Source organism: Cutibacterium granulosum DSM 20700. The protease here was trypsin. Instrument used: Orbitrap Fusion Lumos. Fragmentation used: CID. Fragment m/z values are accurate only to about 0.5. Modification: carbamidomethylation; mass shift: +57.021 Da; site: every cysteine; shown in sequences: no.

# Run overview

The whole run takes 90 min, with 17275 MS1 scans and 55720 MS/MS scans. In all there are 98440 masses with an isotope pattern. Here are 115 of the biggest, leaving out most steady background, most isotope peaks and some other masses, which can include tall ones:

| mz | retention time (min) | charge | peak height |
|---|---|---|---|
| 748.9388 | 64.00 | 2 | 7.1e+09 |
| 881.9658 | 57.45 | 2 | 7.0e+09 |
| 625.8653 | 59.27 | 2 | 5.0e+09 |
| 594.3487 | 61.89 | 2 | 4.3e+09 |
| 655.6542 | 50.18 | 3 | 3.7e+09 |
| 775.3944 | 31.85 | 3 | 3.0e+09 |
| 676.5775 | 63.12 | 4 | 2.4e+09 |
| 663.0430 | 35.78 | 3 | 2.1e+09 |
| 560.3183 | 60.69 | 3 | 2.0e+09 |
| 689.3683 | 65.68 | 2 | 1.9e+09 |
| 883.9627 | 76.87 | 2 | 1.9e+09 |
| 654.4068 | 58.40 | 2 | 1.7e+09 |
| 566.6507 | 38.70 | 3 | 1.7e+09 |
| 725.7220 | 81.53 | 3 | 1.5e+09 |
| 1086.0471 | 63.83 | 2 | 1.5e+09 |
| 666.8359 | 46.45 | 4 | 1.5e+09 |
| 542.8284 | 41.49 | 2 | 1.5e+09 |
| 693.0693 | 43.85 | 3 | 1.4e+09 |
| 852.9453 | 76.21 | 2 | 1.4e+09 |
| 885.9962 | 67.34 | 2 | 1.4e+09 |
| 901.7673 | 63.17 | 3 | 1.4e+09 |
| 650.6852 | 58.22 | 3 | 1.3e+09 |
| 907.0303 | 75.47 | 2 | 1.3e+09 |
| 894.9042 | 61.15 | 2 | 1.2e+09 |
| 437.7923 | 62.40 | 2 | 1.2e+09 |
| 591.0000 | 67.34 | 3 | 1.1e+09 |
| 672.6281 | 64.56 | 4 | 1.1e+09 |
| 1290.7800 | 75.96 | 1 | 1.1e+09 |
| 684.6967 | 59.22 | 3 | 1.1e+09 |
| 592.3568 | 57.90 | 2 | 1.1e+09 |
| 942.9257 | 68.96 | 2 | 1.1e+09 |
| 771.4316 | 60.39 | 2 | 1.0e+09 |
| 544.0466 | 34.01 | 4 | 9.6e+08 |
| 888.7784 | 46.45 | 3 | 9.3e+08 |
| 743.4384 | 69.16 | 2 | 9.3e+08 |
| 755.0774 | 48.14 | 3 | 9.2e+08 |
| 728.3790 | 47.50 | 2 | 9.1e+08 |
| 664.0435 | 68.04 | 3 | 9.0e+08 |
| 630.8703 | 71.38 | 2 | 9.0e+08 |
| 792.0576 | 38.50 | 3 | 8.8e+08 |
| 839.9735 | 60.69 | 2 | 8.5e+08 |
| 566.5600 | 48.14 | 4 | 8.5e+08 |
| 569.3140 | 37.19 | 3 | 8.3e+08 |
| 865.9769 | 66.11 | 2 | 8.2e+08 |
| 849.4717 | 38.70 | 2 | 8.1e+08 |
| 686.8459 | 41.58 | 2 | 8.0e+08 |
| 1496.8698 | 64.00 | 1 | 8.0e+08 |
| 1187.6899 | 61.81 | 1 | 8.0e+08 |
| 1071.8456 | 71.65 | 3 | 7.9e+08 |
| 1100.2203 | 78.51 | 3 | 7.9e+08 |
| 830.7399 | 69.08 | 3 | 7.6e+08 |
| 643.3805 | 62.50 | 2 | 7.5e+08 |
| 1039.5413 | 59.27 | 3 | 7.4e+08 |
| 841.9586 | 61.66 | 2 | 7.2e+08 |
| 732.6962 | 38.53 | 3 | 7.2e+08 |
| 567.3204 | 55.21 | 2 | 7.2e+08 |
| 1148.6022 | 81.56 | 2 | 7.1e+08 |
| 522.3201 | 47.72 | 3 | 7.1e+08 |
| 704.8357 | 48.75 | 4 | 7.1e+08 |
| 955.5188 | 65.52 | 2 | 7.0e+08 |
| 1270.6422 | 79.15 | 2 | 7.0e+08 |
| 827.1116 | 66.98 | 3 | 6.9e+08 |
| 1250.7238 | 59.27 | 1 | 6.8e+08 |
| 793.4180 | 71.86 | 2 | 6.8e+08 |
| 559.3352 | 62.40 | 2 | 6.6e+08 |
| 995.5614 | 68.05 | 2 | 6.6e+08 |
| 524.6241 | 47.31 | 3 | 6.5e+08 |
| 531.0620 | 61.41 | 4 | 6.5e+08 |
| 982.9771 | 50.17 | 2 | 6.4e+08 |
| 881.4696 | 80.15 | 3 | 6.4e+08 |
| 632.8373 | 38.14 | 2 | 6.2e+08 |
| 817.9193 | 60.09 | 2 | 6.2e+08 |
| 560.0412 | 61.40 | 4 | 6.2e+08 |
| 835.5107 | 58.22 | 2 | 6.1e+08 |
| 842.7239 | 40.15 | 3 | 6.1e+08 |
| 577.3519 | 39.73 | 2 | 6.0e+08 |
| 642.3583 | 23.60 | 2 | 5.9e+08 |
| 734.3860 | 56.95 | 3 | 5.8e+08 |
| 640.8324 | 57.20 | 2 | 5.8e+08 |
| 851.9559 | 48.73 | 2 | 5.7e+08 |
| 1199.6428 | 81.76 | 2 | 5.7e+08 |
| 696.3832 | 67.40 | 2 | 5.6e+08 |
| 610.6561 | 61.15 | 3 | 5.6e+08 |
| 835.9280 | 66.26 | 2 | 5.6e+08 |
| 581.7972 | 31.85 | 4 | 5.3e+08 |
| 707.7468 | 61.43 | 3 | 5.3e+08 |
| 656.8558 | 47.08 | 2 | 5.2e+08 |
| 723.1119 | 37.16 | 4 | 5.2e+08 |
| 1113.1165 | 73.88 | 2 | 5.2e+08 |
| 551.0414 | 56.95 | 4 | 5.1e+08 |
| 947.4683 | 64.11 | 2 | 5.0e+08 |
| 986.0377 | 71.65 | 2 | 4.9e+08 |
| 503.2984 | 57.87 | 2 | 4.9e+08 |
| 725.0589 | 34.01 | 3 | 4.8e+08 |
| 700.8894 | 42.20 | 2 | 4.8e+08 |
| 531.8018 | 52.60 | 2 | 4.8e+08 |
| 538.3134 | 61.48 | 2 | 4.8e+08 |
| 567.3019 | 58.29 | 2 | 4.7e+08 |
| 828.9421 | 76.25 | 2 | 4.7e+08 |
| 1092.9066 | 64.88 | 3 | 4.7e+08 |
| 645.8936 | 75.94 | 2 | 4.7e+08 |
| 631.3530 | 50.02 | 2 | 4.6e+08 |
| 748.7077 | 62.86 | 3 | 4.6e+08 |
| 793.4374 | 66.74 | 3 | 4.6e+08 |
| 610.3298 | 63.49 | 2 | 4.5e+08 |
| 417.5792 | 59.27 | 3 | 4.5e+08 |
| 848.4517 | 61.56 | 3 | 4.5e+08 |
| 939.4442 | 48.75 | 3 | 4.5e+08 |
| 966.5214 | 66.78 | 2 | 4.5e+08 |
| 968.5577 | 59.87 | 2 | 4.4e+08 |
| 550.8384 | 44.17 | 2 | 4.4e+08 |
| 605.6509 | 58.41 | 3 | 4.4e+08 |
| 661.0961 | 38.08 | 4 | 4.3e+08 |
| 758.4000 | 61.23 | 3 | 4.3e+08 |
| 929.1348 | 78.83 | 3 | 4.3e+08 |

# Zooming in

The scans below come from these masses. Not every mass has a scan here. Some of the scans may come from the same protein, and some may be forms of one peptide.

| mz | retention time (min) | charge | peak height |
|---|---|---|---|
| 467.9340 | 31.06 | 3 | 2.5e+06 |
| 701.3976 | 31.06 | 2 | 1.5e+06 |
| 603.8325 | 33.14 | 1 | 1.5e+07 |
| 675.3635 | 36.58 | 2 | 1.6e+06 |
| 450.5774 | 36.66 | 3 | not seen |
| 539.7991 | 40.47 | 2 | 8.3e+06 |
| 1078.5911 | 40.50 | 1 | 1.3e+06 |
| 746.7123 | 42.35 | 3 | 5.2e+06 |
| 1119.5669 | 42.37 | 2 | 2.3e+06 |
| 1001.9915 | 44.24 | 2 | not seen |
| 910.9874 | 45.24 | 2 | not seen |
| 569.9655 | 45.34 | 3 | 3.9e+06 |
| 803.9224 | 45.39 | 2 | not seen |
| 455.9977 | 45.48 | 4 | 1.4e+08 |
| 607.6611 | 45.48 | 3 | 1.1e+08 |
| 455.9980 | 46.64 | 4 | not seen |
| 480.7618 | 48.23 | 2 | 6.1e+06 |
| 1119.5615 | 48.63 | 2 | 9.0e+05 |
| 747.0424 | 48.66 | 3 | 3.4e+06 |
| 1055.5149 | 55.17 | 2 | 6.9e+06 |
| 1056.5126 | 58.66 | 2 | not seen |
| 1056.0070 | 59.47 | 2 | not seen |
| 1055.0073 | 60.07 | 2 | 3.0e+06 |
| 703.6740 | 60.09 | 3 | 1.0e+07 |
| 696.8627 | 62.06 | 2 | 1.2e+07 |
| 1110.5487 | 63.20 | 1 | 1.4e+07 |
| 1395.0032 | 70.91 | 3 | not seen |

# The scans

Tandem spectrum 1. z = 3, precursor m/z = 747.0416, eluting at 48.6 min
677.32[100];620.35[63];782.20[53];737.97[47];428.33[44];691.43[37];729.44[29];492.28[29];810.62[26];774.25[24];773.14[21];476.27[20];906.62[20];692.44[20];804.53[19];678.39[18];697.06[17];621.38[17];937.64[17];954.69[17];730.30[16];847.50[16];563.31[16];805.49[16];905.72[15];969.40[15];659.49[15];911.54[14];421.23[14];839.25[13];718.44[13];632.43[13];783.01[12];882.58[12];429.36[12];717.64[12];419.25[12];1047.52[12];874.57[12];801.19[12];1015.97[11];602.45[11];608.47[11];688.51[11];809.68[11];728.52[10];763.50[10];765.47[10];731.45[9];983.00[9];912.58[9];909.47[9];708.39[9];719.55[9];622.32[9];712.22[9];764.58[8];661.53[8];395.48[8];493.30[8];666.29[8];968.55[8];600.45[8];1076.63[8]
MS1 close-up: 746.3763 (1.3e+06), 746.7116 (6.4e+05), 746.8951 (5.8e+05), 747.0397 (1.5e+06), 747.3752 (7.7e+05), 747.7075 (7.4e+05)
Ions assigned:
ion	m/z
y4	419.25
y5	476.27
y6	563.31
y7	620.35
y8	677.32
y10	847.50
y17^2	804.53
b3	421.23
b5	632.43
b11^2	661.53
b12^2	697.06
b14^2	782.20
b15^2	810.62
b17^2	882.58
b19^2	954.69
b9-18	1076.63
y7 13C	621.38
y8 13C	678.39
Sequence: KQ(+0.98)YPNDTFVNLAVAGGSGSNAK
Confidence: 0.40
Competing matches: KQYPN(+0.98)DTFVNLAVAGGSGSNAK (0.35); KQYPNDTFVN(+0.98)LAVAGGSGSNAK (0.10)
The fragments leave the site open.
From: Probable sugar-binding periplasmic protein (H641_05700, U1EXT0)

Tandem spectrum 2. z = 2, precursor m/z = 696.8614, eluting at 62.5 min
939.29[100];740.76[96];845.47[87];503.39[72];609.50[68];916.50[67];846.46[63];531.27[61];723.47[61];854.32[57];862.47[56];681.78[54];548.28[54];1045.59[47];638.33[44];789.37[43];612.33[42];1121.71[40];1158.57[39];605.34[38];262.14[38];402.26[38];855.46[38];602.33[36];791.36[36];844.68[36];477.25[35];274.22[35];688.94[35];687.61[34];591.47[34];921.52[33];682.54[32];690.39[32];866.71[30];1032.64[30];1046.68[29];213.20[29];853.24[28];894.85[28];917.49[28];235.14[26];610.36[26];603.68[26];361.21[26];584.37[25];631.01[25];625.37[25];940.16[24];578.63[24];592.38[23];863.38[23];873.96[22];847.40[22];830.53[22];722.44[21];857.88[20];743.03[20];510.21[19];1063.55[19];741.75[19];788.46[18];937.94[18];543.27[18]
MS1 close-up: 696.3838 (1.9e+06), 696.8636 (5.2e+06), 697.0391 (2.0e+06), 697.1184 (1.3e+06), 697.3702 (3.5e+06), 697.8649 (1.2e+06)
Ions assigned:
ion	m/z
y2	262.14
y3	361.21
y5	531.27
y6	602.33
y7	788.46
y8	845.47
y9	916.50
y10	1045.59
y11	1158.57
b2	235.14
b4	477.25
b5	548.28
b6	605.34
b7	791.36
b8	862.47
b10	1032.64
y6-18	584.37
p-18^2	687.61
b8 13C	863.38
y9 13C	917.49
y10 13C	1046.68
Sequence: YALEAGWAGLVDK
Confidence: 0.99
From: Pyridoxamine 5'-phosphate oxidase putative domain-containing protein (H641_07932, U1GBM0)

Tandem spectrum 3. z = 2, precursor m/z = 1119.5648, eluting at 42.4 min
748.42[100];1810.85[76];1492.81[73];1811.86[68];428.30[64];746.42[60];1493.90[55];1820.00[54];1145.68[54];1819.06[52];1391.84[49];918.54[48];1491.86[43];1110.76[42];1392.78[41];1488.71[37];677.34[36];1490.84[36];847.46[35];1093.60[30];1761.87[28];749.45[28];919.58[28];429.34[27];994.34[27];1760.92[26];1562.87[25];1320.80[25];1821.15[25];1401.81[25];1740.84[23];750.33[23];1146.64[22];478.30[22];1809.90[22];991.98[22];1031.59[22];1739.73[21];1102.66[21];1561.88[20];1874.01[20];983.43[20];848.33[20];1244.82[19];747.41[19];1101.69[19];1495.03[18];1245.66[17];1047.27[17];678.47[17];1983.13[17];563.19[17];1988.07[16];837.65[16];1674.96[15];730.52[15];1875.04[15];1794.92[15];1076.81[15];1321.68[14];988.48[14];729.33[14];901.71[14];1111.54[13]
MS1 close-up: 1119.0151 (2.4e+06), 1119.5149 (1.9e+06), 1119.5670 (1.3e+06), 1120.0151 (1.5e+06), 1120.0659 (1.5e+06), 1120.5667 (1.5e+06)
Ions assigned:
ion	m/z
y8	677.34
y9	748.42
y11	918.54
y12	1031.59
y13	1145.68
y14	1244.82
y15	1391.84
y16	1492.81
y19	1819.06
b6	746.42
b9	1093.60
b11	1320.80
b13	1490.84
b14	1561.88
b6-17	729.33
y10 or b7	847.46
p-18^2	1110.76
y8 13C	678.47
b6 13C	747.41
y9 13C	749.45
y11 13C	919.58
y13 13C	1146.64
y14 13C	1245.66
b11 13C	1321.68
y15 13C	1392.78
y16 13C	1493.90
Sequence: KQYPNDTFVNLAVAGGSGSNAK
Confidence: 0.99
From: Probable sugar-binding periplasmic protein (H641_05700, U1EXT0)

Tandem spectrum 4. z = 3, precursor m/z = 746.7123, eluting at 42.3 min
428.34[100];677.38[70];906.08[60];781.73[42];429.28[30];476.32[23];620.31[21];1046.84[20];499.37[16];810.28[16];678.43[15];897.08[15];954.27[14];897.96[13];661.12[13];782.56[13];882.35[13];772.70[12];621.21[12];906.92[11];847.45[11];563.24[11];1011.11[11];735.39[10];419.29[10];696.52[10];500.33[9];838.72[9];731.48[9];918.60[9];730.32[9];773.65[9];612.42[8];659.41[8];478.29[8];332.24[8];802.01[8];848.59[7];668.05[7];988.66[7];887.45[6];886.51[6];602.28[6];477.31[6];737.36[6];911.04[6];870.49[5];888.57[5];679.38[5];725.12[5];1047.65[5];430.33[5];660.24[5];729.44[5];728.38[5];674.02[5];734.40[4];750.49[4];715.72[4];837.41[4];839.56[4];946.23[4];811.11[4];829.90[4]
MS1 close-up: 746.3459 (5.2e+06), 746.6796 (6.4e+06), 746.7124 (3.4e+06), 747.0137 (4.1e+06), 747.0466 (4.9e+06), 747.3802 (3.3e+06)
Ions assigned:
ion	m/z
y3	332.24
y4	419.29
y5	476.32
y6	563.24
y7	620.31
y8	677.38
y11	918.60
b11^2	661.12
b14^2	781.73
b15^2	810.28
b16^2	838.72
b19^2	954.27
b20^2	1011.11
y7-18	602.28
y8-18	659.41
b4-18	499.37
b6-18	728.38
b6-17	729.44
y15^2 or b12^2	696.52
y10 or b7	847.45
b21^2 or y21-18^2	1046.84
y5 13C	477.31
y8 13C	678.43
Sequence: KQYPNDTFVNLAVAGGSGSNAK
Confidence: 0.99
From: Probable sugar-binding periplasmic protein (H641_05700, U1EXT0)

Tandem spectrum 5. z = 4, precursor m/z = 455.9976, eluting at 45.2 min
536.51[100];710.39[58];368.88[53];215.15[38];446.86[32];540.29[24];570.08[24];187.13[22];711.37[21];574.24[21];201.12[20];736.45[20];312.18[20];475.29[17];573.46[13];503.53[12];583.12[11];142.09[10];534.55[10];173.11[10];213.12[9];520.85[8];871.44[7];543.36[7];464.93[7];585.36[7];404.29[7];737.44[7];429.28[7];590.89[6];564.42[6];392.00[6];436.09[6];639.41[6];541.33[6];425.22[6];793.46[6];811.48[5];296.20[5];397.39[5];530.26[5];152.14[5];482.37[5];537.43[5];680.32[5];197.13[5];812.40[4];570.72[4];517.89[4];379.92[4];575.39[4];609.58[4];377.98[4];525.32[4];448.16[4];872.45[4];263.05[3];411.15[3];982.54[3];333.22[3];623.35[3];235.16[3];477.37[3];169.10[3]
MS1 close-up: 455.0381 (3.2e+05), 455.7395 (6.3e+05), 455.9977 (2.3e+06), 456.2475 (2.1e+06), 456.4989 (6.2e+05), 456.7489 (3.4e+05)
Ions assigned:
ion	m/z
y2	312.18
y3	425.22
y3^2	213.12
y4	540.29
y5	639.41
y13^3	503.53
y14^3	536.51
y15^3	570.08
b2	215.15
b4	429.28
b6	623.35
b2-18	197.13
b3-18	296.20
a2	187.13
b7^2 or y6^2	368.88
b10-18^2 or y9-18^2	534.55
y6 or b7	736.45
y4 13C	541.33
Sequence: LTVDGHIYSVPVDIHR
Confidence: 0.99
From: Probable sugar-binding periplasmic protein (H641_05700, U1EXT0)

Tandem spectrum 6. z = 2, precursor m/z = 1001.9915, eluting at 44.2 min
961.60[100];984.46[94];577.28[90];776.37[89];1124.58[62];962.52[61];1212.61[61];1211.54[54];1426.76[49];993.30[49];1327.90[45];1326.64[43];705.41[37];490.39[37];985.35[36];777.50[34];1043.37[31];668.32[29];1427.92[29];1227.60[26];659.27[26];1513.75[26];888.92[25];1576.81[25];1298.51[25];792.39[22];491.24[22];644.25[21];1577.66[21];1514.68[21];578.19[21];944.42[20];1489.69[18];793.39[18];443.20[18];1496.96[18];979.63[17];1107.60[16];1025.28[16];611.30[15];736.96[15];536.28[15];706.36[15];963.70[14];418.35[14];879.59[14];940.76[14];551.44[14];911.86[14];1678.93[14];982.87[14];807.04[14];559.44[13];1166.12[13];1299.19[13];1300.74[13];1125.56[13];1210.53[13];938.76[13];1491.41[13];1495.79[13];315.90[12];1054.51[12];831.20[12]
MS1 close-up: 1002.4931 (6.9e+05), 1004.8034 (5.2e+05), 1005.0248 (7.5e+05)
Ions assigned:
ion	m/z
y4	490.39
y5	577.28
y6	705.41
y7	776.37
y9	961.60
y10	1124.58
y11	1211.54
y12	1326.64
y13	1489.69
y14	1576.81
y16^2	888.92
b7	792.39
b8	879.59
b11	1227.60
b12	1298.51
b13	1426.76
b14	1513.75
y9-17	944.42
y10-17	1107.60
b6-18	659.27
b11-17	1210.53
b14-18	1495.79
p-18^2	993.30
y5 13C	578.19
y6 13C	706.36
y7 13C	777.50
y9 13C	962.52
y10 13C	1125.56
b13 13C	1427.92
b14 13C	1514.68
y14 13C	1577.66
Sequence: ILVTSYDSYGQAQSSVER
Confidence: 0.99
From: Pyridoxamine 5'-phosphate oxidase putative domain-containing protein (H641_07932, U1GBM0)

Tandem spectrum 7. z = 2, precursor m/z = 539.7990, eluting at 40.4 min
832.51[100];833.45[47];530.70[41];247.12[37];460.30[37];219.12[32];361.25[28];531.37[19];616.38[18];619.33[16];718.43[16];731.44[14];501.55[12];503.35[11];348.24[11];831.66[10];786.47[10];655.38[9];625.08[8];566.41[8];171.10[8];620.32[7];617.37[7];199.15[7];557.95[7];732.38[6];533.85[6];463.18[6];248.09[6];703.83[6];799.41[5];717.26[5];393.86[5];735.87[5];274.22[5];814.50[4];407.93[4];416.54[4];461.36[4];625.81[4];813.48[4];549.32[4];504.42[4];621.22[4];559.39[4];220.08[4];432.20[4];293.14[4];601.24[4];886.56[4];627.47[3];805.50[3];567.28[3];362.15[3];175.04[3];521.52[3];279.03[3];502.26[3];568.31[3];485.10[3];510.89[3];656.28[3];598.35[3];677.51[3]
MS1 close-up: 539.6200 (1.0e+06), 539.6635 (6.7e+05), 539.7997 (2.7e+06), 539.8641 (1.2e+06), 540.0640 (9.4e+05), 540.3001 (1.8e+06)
Ions assigned:
ion	m/z
y2	274.22
y3	361.25
y4	460.30
y5	559.39
y6	616.38
y7	731.44
y8	832.51
b2	247.12
b3	348.24
b4	463.18
b6	619.33
b7	718.43
b8	805.50
y6-18	598.35
y8-18	814.50
b5-18	502.26
b6-18	601.24
b9-18	886.56
a2	219.12
p-18^2	530.70
y3 13C	362.15
y4 13C	461.36
y6 13C	617.37
b6 13C	620.32
y7 13C	732.38
y8 13C	833.45
Sequence: FVTDGVVSVR
Confidence: 0.99
From: Pyridoxamine 5'-phosphate oxidase putative domain-containing protein (H641_07932, U1GBM0)

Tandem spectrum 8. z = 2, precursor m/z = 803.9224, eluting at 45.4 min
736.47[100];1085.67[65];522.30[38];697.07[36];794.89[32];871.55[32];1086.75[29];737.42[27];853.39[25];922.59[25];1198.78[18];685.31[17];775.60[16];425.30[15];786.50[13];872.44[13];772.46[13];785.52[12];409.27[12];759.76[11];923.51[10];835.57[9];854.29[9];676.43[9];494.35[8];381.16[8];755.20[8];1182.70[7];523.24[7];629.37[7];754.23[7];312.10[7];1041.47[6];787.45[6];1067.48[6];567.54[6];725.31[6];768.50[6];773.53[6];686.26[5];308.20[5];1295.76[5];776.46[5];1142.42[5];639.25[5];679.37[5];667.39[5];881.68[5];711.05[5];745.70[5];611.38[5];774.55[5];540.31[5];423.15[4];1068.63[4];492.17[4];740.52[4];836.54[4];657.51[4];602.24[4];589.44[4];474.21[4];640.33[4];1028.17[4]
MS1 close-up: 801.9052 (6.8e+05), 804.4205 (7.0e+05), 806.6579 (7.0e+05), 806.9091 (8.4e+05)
Compared with scan 5, the neutral mass is about 214.13 Da lighter. Shared peaks include scan 5's y3 and y4. Shifted by that mass: scan 5's b6 to 409.27 (b4 here).
Ions assigned:
ion	m/z
y3	425.30
y4	540.31
y6	736.47
y7	835.57
y8	922.59
y9	1085.67
y10	1198.78
y12^2	697.07
b4	409.27
b5	522.30
b6	685.31
b7	772.46
b8	871.55
b11	1182.70
b12	1295.76
b6-18	667.39
a5	494.35
a6	657.51
p-18^2	794.89
b6 13C	686.26
y6 13C	737.42
b7 13C	773.53
y7 13C	836.54
b8 13C	872.44
y8 13C	923.51
y9 13C	1086.75
Sequence: VDGHIYSVPVDIHR
Confidence: 0.99
From: Probable sugar-binding periplasmic protein (H641_05700, U1EXT0)

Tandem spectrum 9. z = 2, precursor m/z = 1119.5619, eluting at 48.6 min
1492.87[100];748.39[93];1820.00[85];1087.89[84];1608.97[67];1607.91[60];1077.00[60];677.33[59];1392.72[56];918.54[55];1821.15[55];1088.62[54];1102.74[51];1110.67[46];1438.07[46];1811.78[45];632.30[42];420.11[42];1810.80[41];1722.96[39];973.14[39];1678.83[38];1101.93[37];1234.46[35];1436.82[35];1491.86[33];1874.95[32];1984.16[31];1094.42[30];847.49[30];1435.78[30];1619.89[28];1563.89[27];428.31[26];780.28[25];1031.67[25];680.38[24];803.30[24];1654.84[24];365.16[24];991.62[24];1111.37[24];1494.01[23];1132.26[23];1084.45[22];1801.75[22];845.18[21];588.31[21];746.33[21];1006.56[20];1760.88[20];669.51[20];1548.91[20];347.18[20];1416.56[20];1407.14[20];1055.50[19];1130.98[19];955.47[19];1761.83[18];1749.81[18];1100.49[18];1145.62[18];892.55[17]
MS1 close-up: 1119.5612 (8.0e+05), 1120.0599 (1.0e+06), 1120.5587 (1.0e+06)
The same precursor as scan 3, but 6 min later. Shared peaks include scan 3's b6, y8, y9, y11, y12, y13 and y16.
Ions assigned:
ion	m/z
y8	677.33
y9	748.39
y11	918.54
y12	1031.67
y13	1145.62
y16	1492.87
y17	1607.91
y20^2	991.62
y21^2	1055.50
b6	746.33
b18	1820.00
y10 or b7	847.49
p-18^2	1110.67
y16 13C	1494.01
y17 13C	1608.97
b18 13C	1821.15
Sequence: KQYPNDTFVNLAVAGGSGSNAK
Confidence: 0.99
From: Probable sugar-binding periplasmic protein (H641_05700, U1EXT0)

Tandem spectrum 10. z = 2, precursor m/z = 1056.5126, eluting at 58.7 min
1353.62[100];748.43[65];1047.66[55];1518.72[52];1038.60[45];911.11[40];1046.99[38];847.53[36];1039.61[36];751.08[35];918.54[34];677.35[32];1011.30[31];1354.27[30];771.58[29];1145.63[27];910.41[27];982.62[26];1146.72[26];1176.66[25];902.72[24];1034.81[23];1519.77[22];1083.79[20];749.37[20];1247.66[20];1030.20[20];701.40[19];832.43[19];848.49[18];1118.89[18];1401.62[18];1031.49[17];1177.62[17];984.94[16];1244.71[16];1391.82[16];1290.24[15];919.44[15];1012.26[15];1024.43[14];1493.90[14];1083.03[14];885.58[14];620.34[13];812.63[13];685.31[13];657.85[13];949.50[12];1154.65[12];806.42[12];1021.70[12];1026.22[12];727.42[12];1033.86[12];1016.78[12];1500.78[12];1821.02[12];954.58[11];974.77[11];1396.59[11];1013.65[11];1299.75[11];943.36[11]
Ions assigned:
ion	m/z
y7	620.34
y8	677.35
y9	748.43
y10	847.53
y11	918.54
y12	1031.49
y13	1145.63
y14	1244.71
y15	1391.82
y19^2	910.41
y12-18	1013.65
b8-17	949.50
b10-17	1176.66
b11-17	1247.66
p-18^2	1046.99
y9 13C	749.37
y10 13C	848.49
y11 13C	919.44
b10-17 13C	1177.62
Sequence: QYPN(+0.98)DTFVNLAVAGGSGSNAK at M+1
Confidence: 0.85
From: Probable sugar-binding periplasmic protein (H641_05700, U1EXT0)

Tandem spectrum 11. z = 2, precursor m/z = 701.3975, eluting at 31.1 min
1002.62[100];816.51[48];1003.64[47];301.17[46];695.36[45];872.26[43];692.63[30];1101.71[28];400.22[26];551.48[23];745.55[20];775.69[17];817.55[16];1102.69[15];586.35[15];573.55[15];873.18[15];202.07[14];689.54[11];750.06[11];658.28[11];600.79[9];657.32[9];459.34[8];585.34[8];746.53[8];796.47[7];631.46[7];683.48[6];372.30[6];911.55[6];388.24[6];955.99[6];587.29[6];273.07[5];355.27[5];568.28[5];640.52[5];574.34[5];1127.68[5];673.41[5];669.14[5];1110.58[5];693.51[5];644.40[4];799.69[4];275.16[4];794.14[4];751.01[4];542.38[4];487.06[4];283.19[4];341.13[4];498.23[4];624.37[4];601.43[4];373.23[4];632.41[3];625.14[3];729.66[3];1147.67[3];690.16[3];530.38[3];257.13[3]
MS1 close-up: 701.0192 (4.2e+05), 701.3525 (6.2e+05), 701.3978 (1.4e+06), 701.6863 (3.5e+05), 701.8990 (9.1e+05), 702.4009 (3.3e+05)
Ions assigned:
ion	m/z
y2	275.16
y3	388.24
y4	459.34
y5	530.38
y6	631.46
y7	745.55
y8	816.51
y9	1002.62
y10	1101.71
y10^2	551.48
y11^2	600.79
y12^2	658.28
b2	202.07
b3	301.17
b4	400.22
b5	586.35
b6	657.32
b8	872.26
b11	1127.68
y2-18	257.13
b3-18	283.19
b5-18	568.28
b11-17	1110.58
a4	372.30
p-18^2	692.63
b5 13C	587.29
y6 13C	632.41
y7 13C	746.53
y8 13C	817.55
b8 13C	873.18
y9 13C	1003.64
y10 13C	1102.69
Sequence: SNVVWANTAALKK
Confidence: 0.99
From: Probable sugar-binding periplasmic protein (H641_05700, U1EXT0)

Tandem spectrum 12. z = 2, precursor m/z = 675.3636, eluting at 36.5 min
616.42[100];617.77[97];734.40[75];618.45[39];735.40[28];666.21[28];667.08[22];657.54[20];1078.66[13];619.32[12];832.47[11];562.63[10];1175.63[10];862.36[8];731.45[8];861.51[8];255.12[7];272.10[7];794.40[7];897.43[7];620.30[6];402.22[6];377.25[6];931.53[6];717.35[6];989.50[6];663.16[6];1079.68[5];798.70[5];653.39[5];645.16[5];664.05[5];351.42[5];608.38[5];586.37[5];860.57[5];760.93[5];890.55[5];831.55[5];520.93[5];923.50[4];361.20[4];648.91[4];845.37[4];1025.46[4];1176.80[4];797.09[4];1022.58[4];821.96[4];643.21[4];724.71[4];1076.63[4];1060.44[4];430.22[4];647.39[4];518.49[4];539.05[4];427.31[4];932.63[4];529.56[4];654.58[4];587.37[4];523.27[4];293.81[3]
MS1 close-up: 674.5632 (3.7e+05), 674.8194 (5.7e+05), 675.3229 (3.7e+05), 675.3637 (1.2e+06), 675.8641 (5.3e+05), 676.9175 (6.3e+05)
Relative to scan 7, the neutral mass is about 271.13 Da heavier. The peaks in common include scan 7's y3, y6, y7 and y8. Moved by the same mass: that scan's b3 to 619.32 (b5 here), b4 to 734.40 (b6 here), b6 to 890.55 (b8 here), b7 to 989.50 (b9 here), b8 to 1076.63 (b10 here).
Ions assigned:
ion	m/z
y3	361.20
y6	616.42
y7	731.45
y8	832.47
y9	931.53
y10	1078.66
y11^2	617.77
b2	272.10
b5	619.32
b6	734.40
b8	890.55
b9	989.50
b10	1076.63
b11	1175.63
b2-17	255.12
b3-17	402.22
b6-17	717.35
p-18^2	666.21
b5 13C	620.30
b6 13C	735.40
y9 13C	932.63
y10 13C	1079.68
b11 13C	1176.80
Sequence: DRFVTDGVVSVR
Confidence: 0.99
From: Pyridoxamine 5'-phosphate oxidase putative domain-containing protein (H641_07932, U1GBM0)

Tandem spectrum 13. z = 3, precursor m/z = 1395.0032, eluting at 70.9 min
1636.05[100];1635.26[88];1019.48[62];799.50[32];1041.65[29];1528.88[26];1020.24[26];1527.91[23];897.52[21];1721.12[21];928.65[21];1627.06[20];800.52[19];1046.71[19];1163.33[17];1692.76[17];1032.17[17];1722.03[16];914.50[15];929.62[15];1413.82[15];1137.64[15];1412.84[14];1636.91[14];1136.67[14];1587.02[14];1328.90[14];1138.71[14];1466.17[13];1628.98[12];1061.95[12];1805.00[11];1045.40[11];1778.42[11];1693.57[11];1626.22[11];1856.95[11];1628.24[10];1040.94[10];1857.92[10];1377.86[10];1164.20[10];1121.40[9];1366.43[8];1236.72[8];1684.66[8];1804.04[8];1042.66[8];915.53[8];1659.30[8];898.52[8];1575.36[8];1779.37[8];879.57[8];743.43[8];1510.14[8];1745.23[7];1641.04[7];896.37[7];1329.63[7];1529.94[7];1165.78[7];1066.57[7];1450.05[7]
Ions assigned:
ion	m/z
y7	799.50
y8	928.65
y9	1041.65
y12	1412.84
y13	1527.91
y14	1641.04
y15	1804.04
y26^2	1466.17
y27^2	1510.14
y29^2	1587.02
y30^2	1635.26
y32^2	1721.12
y33^2	1778.42
b7	743.43
b9	914.50
b12	1165.78
b15	1528.88
b26^2	1328.90
b9-18	896.37
a12	1137.64
b9-17 or b18^2	897.52
b32^2 or y31^2	1692.76
b9 13C	915.53
y8 13C	929.62
y9 13C	1042.66
y12 13C	1413.82
b15 13C	1529.94
y15 13C	1805.00
Sequence: LASDLQN(+0.98)GNPPGSFQ(+0.98)GHAGAELTDYIDNEQIEPVDDLIK
Confidence: 0.35
Competing matches: LASDLQN(+0.98)GNPPGSFQGHAGAELTDYIDN(+0.98)EQIEPVDDLIK (0.20); LASDLQN(+0.98)GNPPGSFQGHAGAELTDYIDNEQ(+0.98)IEPVDDLIK (0.15); LASDLQNGN(+0.98)PPGSFQ(+0.98)GHAGAELTDYIDNEQIEPVDDLIK (0.10)
The fragments leave the site open.
From: Probable sugar-binding periplasmic protein (H641_05700, U1EXT0), if the peptide is right

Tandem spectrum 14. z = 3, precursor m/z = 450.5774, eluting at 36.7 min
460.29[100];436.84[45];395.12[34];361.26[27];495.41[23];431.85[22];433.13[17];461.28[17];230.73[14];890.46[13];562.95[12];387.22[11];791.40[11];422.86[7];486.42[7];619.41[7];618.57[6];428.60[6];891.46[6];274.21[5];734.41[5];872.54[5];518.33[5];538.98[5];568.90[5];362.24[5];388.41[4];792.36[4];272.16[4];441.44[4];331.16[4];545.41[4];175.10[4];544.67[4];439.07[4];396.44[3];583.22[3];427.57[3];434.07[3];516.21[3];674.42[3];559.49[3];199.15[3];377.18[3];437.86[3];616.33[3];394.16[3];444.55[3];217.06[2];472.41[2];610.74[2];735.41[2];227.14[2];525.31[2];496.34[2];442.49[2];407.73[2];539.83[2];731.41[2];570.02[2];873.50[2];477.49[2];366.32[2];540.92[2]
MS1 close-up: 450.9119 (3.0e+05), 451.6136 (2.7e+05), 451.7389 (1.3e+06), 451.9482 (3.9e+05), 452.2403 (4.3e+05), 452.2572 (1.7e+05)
Same neutral mass as scan 12, in a different charge state and at about the same time. The peaks in common include that scan's b2, b5, b6, b8, y3, y6 and y7.
Ions assigned:
ion	m/z
y1	175.10
y2	274.21
y3	361.26
y4	460.29
y4^2	230.73
y5	559.49
y6	616.33
y7	731.41
b2	272.16
b4	518.33
b5	619.41
b6	734.41
b7	791.40
b8	890.46
b9^2	495.41
b10^2	538.98
b7-18^2	387.22
b8-18^2	436.84
y3 13C	362.24
y4 13C	461.28
b6 13C	735.41
b7 13C	792.36
b8 13C	891.46
Sequence: DRFVTDGVVSVR
Confidence: 0.99
From: Pyridoxamine 5'-phosphate oxidase putative domain-containing protein (H641_07932, U1GBM0)

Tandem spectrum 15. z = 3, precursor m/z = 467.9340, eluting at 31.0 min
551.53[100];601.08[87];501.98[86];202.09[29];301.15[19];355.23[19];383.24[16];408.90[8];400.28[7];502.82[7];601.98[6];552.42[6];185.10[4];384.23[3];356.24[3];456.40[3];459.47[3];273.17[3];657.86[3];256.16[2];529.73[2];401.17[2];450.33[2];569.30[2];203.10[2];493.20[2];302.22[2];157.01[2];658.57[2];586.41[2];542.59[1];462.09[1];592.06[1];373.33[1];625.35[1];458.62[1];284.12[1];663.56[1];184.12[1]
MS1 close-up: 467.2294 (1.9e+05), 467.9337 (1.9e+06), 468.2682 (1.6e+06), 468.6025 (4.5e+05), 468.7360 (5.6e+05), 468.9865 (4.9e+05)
The same neutral mass as scan 11, in a different charge state and at about the same time. The peaks in common include that scan's b2, b3, b4, y4, y10^2, y11^2 and y12^2.
Ions assigned:
ion	m/z
y4	459.47
y8^2	408.90
y9^2	501.98
y10^2	551.53
y11^2	601.08
y12^2	657.86
b2	202.09
b3	301.15
b4	400.28
b2-17	185.10
b4-17	383.24
b5-17	569.30
b4-17 13C	384.23
b4 13C	401.17
Sequence: SNVVWANTAALKK
Confidence: 0.99
From: Probable sugar-binding periplasmic protein (H641_05700, U1EXT0)

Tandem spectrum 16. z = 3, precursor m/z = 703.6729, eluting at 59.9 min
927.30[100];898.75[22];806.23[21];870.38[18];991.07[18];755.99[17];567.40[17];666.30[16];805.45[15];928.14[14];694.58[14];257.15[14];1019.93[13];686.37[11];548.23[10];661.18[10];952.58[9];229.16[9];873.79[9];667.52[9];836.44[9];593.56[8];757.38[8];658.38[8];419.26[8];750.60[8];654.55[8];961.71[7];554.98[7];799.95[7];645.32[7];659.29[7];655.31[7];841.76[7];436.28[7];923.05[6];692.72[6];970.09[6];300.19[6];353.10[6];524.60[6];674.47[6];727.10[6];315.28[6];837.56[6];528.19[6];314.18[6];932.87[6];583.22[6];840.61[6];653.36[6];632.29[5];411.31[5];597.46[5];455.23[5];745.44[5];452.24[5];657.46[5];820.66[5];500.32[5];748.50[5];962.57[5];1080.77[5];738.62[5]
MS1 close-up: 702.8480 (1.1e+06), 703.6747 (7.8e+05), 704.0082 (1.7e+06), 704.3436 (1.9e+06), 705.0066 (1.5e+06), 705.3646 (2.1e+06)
Ions assigned:
ion	m/z
y5	548.23
y13^2	755.99
y14^2	805.45
y15^2	870.38
y16^2	898.75
y17^2	927.30
y19^2	991.07
y19^3	661.18
y20^2	1019.93
b4	257.15
b5	314.18
b7	500.32
y6-18	645.32
b6-18	353.10
a4	229.16
Sequence: AGGAGGEVGVFTWWADGSEKK
Confidence: 0.99
From: Probable sugar-binding periplasmic protein (H641_05700, U1EXT0)

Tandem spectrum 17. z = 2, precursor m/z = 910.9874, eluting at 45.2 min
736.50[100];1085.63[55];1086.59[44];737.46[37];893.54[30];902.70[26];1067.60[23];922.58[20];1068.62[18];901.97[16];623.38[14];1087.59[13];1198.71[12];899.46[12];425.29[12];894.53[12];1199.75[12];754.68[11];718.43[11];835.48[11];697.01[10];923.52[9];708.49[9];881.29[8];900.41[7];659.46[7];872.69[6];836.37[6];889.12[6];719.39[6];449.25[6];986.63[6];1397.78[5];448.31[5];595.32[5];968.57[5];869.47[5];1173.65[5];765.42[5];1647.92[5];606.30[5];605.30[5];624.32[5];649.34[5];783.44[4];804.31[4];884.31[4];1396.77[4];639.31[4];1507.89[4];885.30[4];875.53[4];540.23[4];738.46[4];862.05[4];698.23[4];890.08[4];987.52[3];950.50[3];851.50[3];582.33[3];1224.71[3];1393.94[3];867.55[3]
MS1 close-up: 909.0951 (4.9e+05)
Same neutral mass as scan 5, at another charge and at about the same time. Shared peaks include that scan's b6, y3, y4 and y5.
Ions assigned:
ion	m/z
y3	425.29
y4	540.23
y5	639.31
y7	835.48
y8	922.58
y9	1085.63
y10	1198.71
y12^2	697.01
y13	1507.89
y13^2	754.68
b6	623.38
b8	899.46
b9	986.63
b13	1396.77
b6-18	605.30
b6-17	606.30
b9-18	968.57
a6	595.32
a7	708.49
b7-18 or y6-18	718.43
y6 or b7	736.50
b10-18 or y9-18	1067.60
p-18^2	901.97
b6 13C	624.32
y7 13C	836.37
b8 13C	900.41
y8 13C	923.52
b9 13C	987.52
y9 13C	1086.59
Sequence: LTVDGHIYSVPVDIHR
Confidence: 0.99
From: Probable sugar-binding periplasmic protein (H641_05700, U1EXT0)

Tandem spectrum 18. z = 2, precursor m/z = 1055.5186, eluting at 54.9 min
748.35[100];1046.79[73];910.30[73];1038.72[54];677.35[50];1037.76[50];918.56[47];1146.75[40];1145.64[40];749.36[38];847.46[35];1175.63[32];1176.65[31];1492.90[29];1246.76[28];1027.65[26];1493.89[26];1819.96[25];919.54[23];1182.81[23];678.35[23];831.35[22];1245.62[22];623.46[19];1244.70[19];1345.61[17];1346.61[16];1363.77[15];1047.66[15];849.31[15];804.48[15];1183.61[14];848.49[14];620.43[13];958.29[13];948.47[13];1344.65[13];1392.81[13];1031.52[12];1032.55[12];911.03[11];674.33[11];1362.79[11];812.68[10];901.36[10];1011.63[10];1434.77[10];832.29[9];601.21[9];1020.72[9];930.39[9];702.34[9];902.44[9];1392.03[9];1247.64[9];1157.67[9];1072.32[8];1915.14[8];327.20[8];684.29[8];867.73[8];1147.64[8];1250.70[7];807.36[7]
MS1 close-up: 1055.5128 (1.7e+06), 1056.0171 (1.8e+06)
Relative to scan 9, the neutral mass is about 128.09 Da lighter. The peaks in common include that scan's y8, y9, y11, y12, y13 and y16.
Ions assigned:
ion	m/z
y7	620.43
y8	677.35
y9	748.35
y10	847.46
y11	918.56
y12	1031.52
y13	1145.64
y14	1244.70
y16	1492.90
y17^2	804.48
y19^2	910.30
b12	1362.79
b5-17	601.21
b6-17	702.34
b7-17	849.31
b8-17	948.47
b11-18	1245.62
b12-18	1344.65
b12-17	1345.61
p-18^2	1046.79
y8 13C	678.35
y9 13C	749.36
y11 13C	919.54
b12-17 13C	1346.61
y16 13C	1493.89
Sequence: QYPNDTFVNLAVAGGSGSNAK
Confidence: 0.99
From: Probable sugar-binding periplasmic protein (H641_05700, U1EXT0)

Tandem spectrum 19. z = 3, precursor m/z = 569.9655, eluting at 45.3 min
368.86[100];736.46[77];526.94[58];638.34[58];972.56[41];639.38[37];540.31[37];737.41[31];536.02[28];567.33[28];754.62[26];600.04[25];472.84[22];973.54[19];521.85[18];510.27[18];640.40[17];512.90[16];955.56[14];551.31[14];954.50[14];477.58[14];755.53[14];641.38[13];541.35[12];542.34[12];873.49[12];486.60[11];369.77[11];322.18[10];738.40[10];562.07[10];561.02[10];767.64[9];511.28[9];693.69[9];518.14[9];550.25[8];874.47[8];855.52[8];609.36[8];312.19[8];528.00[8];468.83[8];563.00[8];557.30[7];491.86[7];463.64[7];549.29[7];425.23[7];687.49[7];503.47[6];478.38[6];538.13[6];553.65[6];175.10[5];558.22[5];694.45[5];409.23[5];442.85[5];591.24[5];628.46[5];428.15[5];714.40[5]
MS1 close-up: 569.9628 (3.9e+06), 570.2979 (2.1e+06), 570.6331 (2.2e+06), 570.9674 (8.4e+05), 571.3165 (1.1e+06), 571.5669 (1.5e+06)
Compared with scan 8, the neutral mass is about 101.04 Da heavier. The peaks in common include that scan's y3, y4 and y6. Shifted by that mass: scan 8's b4 to 510.27 (b5 here), b7 to 873.49 (b8 here), b8 to 972.56 (b9 here).
Ions assigned:
ion	m/z
y1	175.10
y2	312.19
y3	425.23
y4	540.31
y5	639.38
y6	736.46
y6^2	368.86
y10^2	600.04
y13^2	754.62
b5	510.27
b8	873.49
b9	972.56
b14^2	767.64
y7-18^2	409.23
b9-18	954.50
y4 13C	541.35
y5 13C	640.40
y6 13C	737.41
b8 13C	874.47
b9 13C	973.54
Sequence: TVDGHIYSVPVDIHR
Confidence: 0.99
From: Probable sugar-binding periplasmic protein (H641_05700, U1EXT0)

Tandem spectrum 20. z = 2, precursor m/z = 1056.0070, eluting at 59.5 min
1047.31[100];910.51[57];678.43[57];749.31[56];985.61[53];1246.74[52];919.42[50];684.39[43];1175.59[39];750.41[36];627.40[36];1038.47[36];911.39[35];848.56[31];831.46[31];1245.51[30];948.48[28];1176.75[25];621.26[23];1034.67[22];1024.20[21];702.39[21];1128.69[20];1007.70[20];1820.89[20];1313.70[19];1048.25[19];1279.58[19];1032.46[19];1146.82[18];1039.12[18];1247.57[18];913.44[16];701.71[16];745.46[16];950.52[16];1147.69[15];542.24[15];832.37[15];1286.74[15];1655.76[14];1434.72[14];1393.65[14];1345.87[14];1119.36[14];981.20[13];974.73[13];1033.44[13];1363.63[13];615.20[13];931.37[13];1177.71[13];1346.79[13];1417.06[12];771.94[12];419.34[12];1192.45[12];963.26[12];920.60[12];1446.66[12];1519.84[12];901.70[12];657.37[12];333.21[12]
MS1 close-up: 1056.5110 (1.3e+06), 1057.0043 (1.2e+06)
Ions assigned:
ion	m/z
y3	333.21
y7	621.26
y8	678.43
y9	749.31
y10	848.56
y11	919.42
y12	1032.46
y14	1245.51
y19^2	910.51
b10	1192.45
b6-17	702.39
b8-17	948.48
b10-17	1175.59
p-18^2	1047.31
y11 13C	920.60
y12 13C	1033.44
b10-17 13C	1176.75
Sequence: QYPNDTFVNLAVAGGSGSN(+0.98)AK
Confidence: 0.90
From: Probable sugar-binding periplasmic protein (H641_05700, U1EXT0)

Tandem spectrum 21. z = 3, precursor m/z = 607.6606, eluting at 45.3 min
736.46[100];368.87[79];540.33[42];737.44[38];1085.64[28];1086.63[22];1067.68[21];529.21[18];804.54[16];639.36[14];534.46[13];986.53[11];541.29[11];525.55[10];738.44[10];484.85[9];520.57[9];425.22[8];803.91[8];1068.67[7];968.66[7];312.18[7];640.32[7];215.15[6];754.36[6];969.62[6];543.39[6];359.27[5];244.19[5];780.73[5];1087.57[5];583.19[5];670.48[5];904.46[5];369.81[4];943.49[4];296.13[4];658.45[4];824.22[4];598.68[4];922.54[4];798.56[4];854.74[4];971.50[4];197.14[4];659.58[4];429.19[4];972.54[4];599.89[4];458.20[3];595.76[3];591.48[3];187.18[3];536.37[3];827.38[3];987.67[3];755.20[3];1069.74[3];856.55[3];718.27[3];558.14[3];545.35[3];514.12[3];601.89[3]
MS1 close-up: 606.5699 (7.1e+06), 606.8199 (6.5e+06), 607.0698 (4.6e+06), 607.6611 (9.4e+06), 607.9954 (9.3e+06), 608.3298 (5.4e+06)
Same neutral mass as scan 17, in a different charge state and at about the same time. Recurring here: that scan's b9, y3, y4, y5, y8 and y13^2.
Ions assigned:
ion	m/z
y2	312.18
y3	425.22
y4	540.33
y5	639.36
y8	922.54
y13^2	754.36
y14^2	803.91
b2	215.15
b4	429.19
b9	986.53
b2-18	197.14
b9-18^2	484.85
a2	187.18
b7^2 or y6^2	368.87
b10-18^2 or y9-18^2	534.46
y6 or b7	736.46
b10-18 or y9-18	1067.68
y9 or b10	1085.64
y4 13C	541.29
y5 13C	640.32
b9 13C	987.67
Sequence: LTVDGHIYSVPVDIHR
Confidence: 0.99
From: Probable sugar-binding periplasmic protein (H641_05700, U1EXT0)

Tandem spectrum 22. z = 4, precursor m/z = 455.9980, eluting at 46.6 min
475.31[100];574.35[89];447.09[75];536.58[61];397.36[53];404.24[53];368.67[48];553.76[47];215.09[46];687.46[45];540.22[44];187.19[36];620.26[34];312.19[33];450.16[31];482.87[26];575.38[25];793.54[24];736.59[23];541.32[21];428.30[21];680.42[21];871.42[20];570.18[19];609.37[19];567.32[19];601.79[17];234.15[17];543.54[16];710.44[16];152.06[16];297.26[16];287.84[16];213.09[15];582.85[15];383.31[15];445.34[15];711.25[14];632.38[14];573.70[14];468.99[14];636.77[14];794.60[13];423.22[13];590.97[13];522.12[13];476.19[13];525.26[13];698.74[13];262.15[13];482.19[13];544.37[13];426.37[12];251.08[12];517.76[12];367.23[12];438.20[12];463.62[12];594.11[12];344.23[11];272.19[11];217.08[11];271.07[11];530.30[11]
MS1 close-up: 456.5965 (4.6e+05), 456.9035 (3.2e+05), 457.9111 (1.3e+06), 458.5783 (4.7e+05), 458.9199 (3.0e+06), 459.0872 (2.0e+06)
The same precursor as scan 5. The peaks in common include that scan's b2, y2, y4 and y14^3.
Ions assigned:
ion	m/z
y2	312.19
y4	540.22
y14^3	536.58
b2	215.09
b8^2	450.16
a2	187.19
b7^2 or y6^2	368.67
y9^2 or b10^2	543.54
y6 or b7	736.59
y4 13C	541.32
Sequence: LTVDGHIYSVPVDIHR
Confidence: 0.99
From: Probable sugar-binding periplasmic protein (H641_05700, U1EXT0)

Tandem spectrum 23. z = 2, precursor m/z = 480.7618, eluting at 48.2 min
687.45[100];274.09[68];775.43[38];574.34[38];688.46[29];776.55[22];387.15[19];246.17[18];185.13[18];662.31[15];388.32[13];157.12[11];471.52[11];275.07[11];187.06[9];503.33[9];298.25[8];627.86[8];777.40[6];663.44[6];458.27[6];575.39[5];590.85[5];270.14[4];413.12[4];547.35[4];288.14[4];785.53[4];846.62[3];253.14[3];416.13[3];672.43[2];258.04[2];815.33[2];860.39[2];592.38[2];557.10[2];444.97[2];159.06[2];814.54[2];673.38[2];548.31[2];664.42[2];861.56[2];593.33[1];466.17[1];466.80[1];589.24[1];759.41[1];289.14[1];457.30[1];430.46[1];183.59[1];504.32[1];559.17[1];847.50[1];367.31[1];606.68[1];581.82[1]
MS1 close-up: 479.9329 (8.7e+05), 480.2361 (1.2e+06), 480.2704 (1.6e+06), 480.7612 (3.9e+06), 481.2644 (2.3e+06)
Ions assigned:
ion	m/z
y3	388.32
y4	503.33
y5	574.34
y6	687.45
b2	274.09
b3	387.15
b4	458.27
b7	814.54
a2	246.17
W immonium	159.06
y4 13C	504.32
y5 13C	575.39
y6 13C	688.46
Sequence: SWLADLQK
Confidence: 0.99
From: Probable sugar-binding periplasmic protein (H641_05700, U1EXT0)

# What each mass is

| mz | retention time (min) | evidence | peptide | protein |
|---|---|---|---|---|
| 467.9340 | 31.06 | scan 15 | SNVVWANTAALKK | Probable sugar-binding periplasmic protein (U1EXT0) |
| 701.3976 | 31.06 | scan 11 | SNVVWANTAALKK | Probable sugar-binding periplasmic protein (U1EXT0) |
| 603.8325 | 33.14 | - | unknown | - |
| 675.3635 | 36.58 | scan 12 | DRFVTDGVVSVR | Pyridoxamine 5'-phosphate oxidase putative domain-containing protein (U1GBM0) |
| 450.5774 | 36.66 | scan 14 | DRFVTDGVVSVR | Pyridoxamine 5'-phosphate oxidase putative domain-containing protein (U1GBM0) |
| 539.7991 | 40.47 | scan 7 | FVTDGVVSVR | Pyridoxamine 5'-phosphate oxidase putative domain-containing protein (U1GBM0) |
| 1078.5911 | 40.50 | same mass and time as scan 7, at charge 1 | FVTDGVVSVR | Pyridoxamine 5'-phosphate oxidase putative domain-containing protein (U1GBM0) |
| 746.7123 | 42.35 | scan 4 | KQYPNDTFVNLAVAGGSGSNAK | Probable sugar-binding periplasmic protein (U1EXT0) |
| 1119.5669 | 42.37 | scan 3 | KQYPNDTFVNLAVAGGSGSNAK | Probable sugar-binding periplasmic protein (U1EXT0) |
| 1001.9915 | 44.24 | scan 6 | ILVTSYDSYGQAQSSVER | Pyridoxamine 5'-phosphate oxidase putative domain-containing protein (U1GBM0) |
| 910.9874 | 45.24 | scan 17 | LTVDGHIYSVPVDIHR | Probable sugar-binding periplasmic protein (U1EXT0) |
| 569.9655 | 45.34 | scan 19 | TVDGHIYSVPVDIHR | Probable sugar-binding periplasmic protein (U1EXT0) |
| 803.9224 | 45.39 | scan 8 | VDGHIYSVPVDIHR | Probable sugar-binding periplasmic protein (U1EXT0) |
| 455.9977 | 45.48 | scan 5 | LTVDGHIYSVPVDIHR | Probable sugar-binding periplasmic protein (U1EXT0) |
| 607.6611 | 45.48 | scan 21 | LTVDGHIYSVPVDIHR | Probable sugar-binding periplasmic protein (U1EXT0) |
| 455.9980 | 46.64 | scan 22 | LTVDGHIYSVPVDIHR | Probable sugar-binding periplasmic protein (U1EXT0) |
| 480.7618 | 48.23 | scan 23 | SWLADLQK | Probable sugar-binding periplasmic protein (U1EXT0) |
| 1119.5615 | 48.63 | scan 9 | KQYPNDTFVNLAVAGGSGSNAK | Probable sugar-binding periplasmic protein (U1EXT0) |
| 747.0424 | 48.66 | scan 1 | KQ(+0.98)YPNDTFVNLAVAGGSGSNAK (site uncertain) | Probable sugar-binding periplasmic protein (U1EXT0) |
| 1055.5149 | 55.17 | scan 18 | QYPNDTFVNLAVAGGSGSNAK | Probable sugar-binding periplasmic protein (U1EXT0) |
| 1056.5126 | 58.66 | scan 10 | QYPN(+0.98)DTFVNLAVAGGSGSNAK at M+1 | Probable sugar-binding periplasmic protein (U1EXT0) |
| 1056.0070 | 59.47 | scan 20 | QYPNDTFVNLAVAGGSGSN(+0.98)AK | Probable sugar-binding periplasmic protein (U1EXT0) |
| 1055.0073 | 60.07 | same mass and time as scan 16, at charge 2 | AGGAGGEVGVFTWWADGSEKK | Probable sugar-binding periplasmic protein (U1EXT0) |
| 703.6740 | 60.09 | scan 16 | AGGAGGEVGVFTWWADGSEKK | Probable sugar-binding periplasmic protein (U1EXT0) |
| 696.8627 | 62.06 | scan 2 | YALEAGWAGLVDK | Pyridoxamine 5'-phosphate oxidase putative domain-containing protein (U1GBM0) |
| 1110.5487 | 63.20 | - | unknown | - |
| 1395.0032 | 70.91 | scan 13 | LASDLQN(+0.98)GNPPGSFQ(+0.98)GHAGAELTDYIDNEQIEPVDDLIK (only a guess) | Probable sugar-binding periplasmic protein (U1EXT0), if the peptide is right |

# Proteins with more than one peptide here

- Scans 1, 3, 4, 5, 8, 9, 10, 11, 15, 16, 17, 18, 19, 20, 21, 22 and 23: 8 peptides of Probable sugar-binding periplasmic protein (H641_05700, U1EXT0). These scans cover residues 42-62, 73-94, 151-179 and 191-198 of its 435 residues. Scan 13 may belong here too.
- Scans 2, 6, 7, 12 and 14: 4 peptides of Pyridoxamine 5'-phosphate oxidase putative domain-containing protein (H641_07932, U1GBM0). These scans cover residues 11-28, 49-60 and 99-111 of its 131 residues.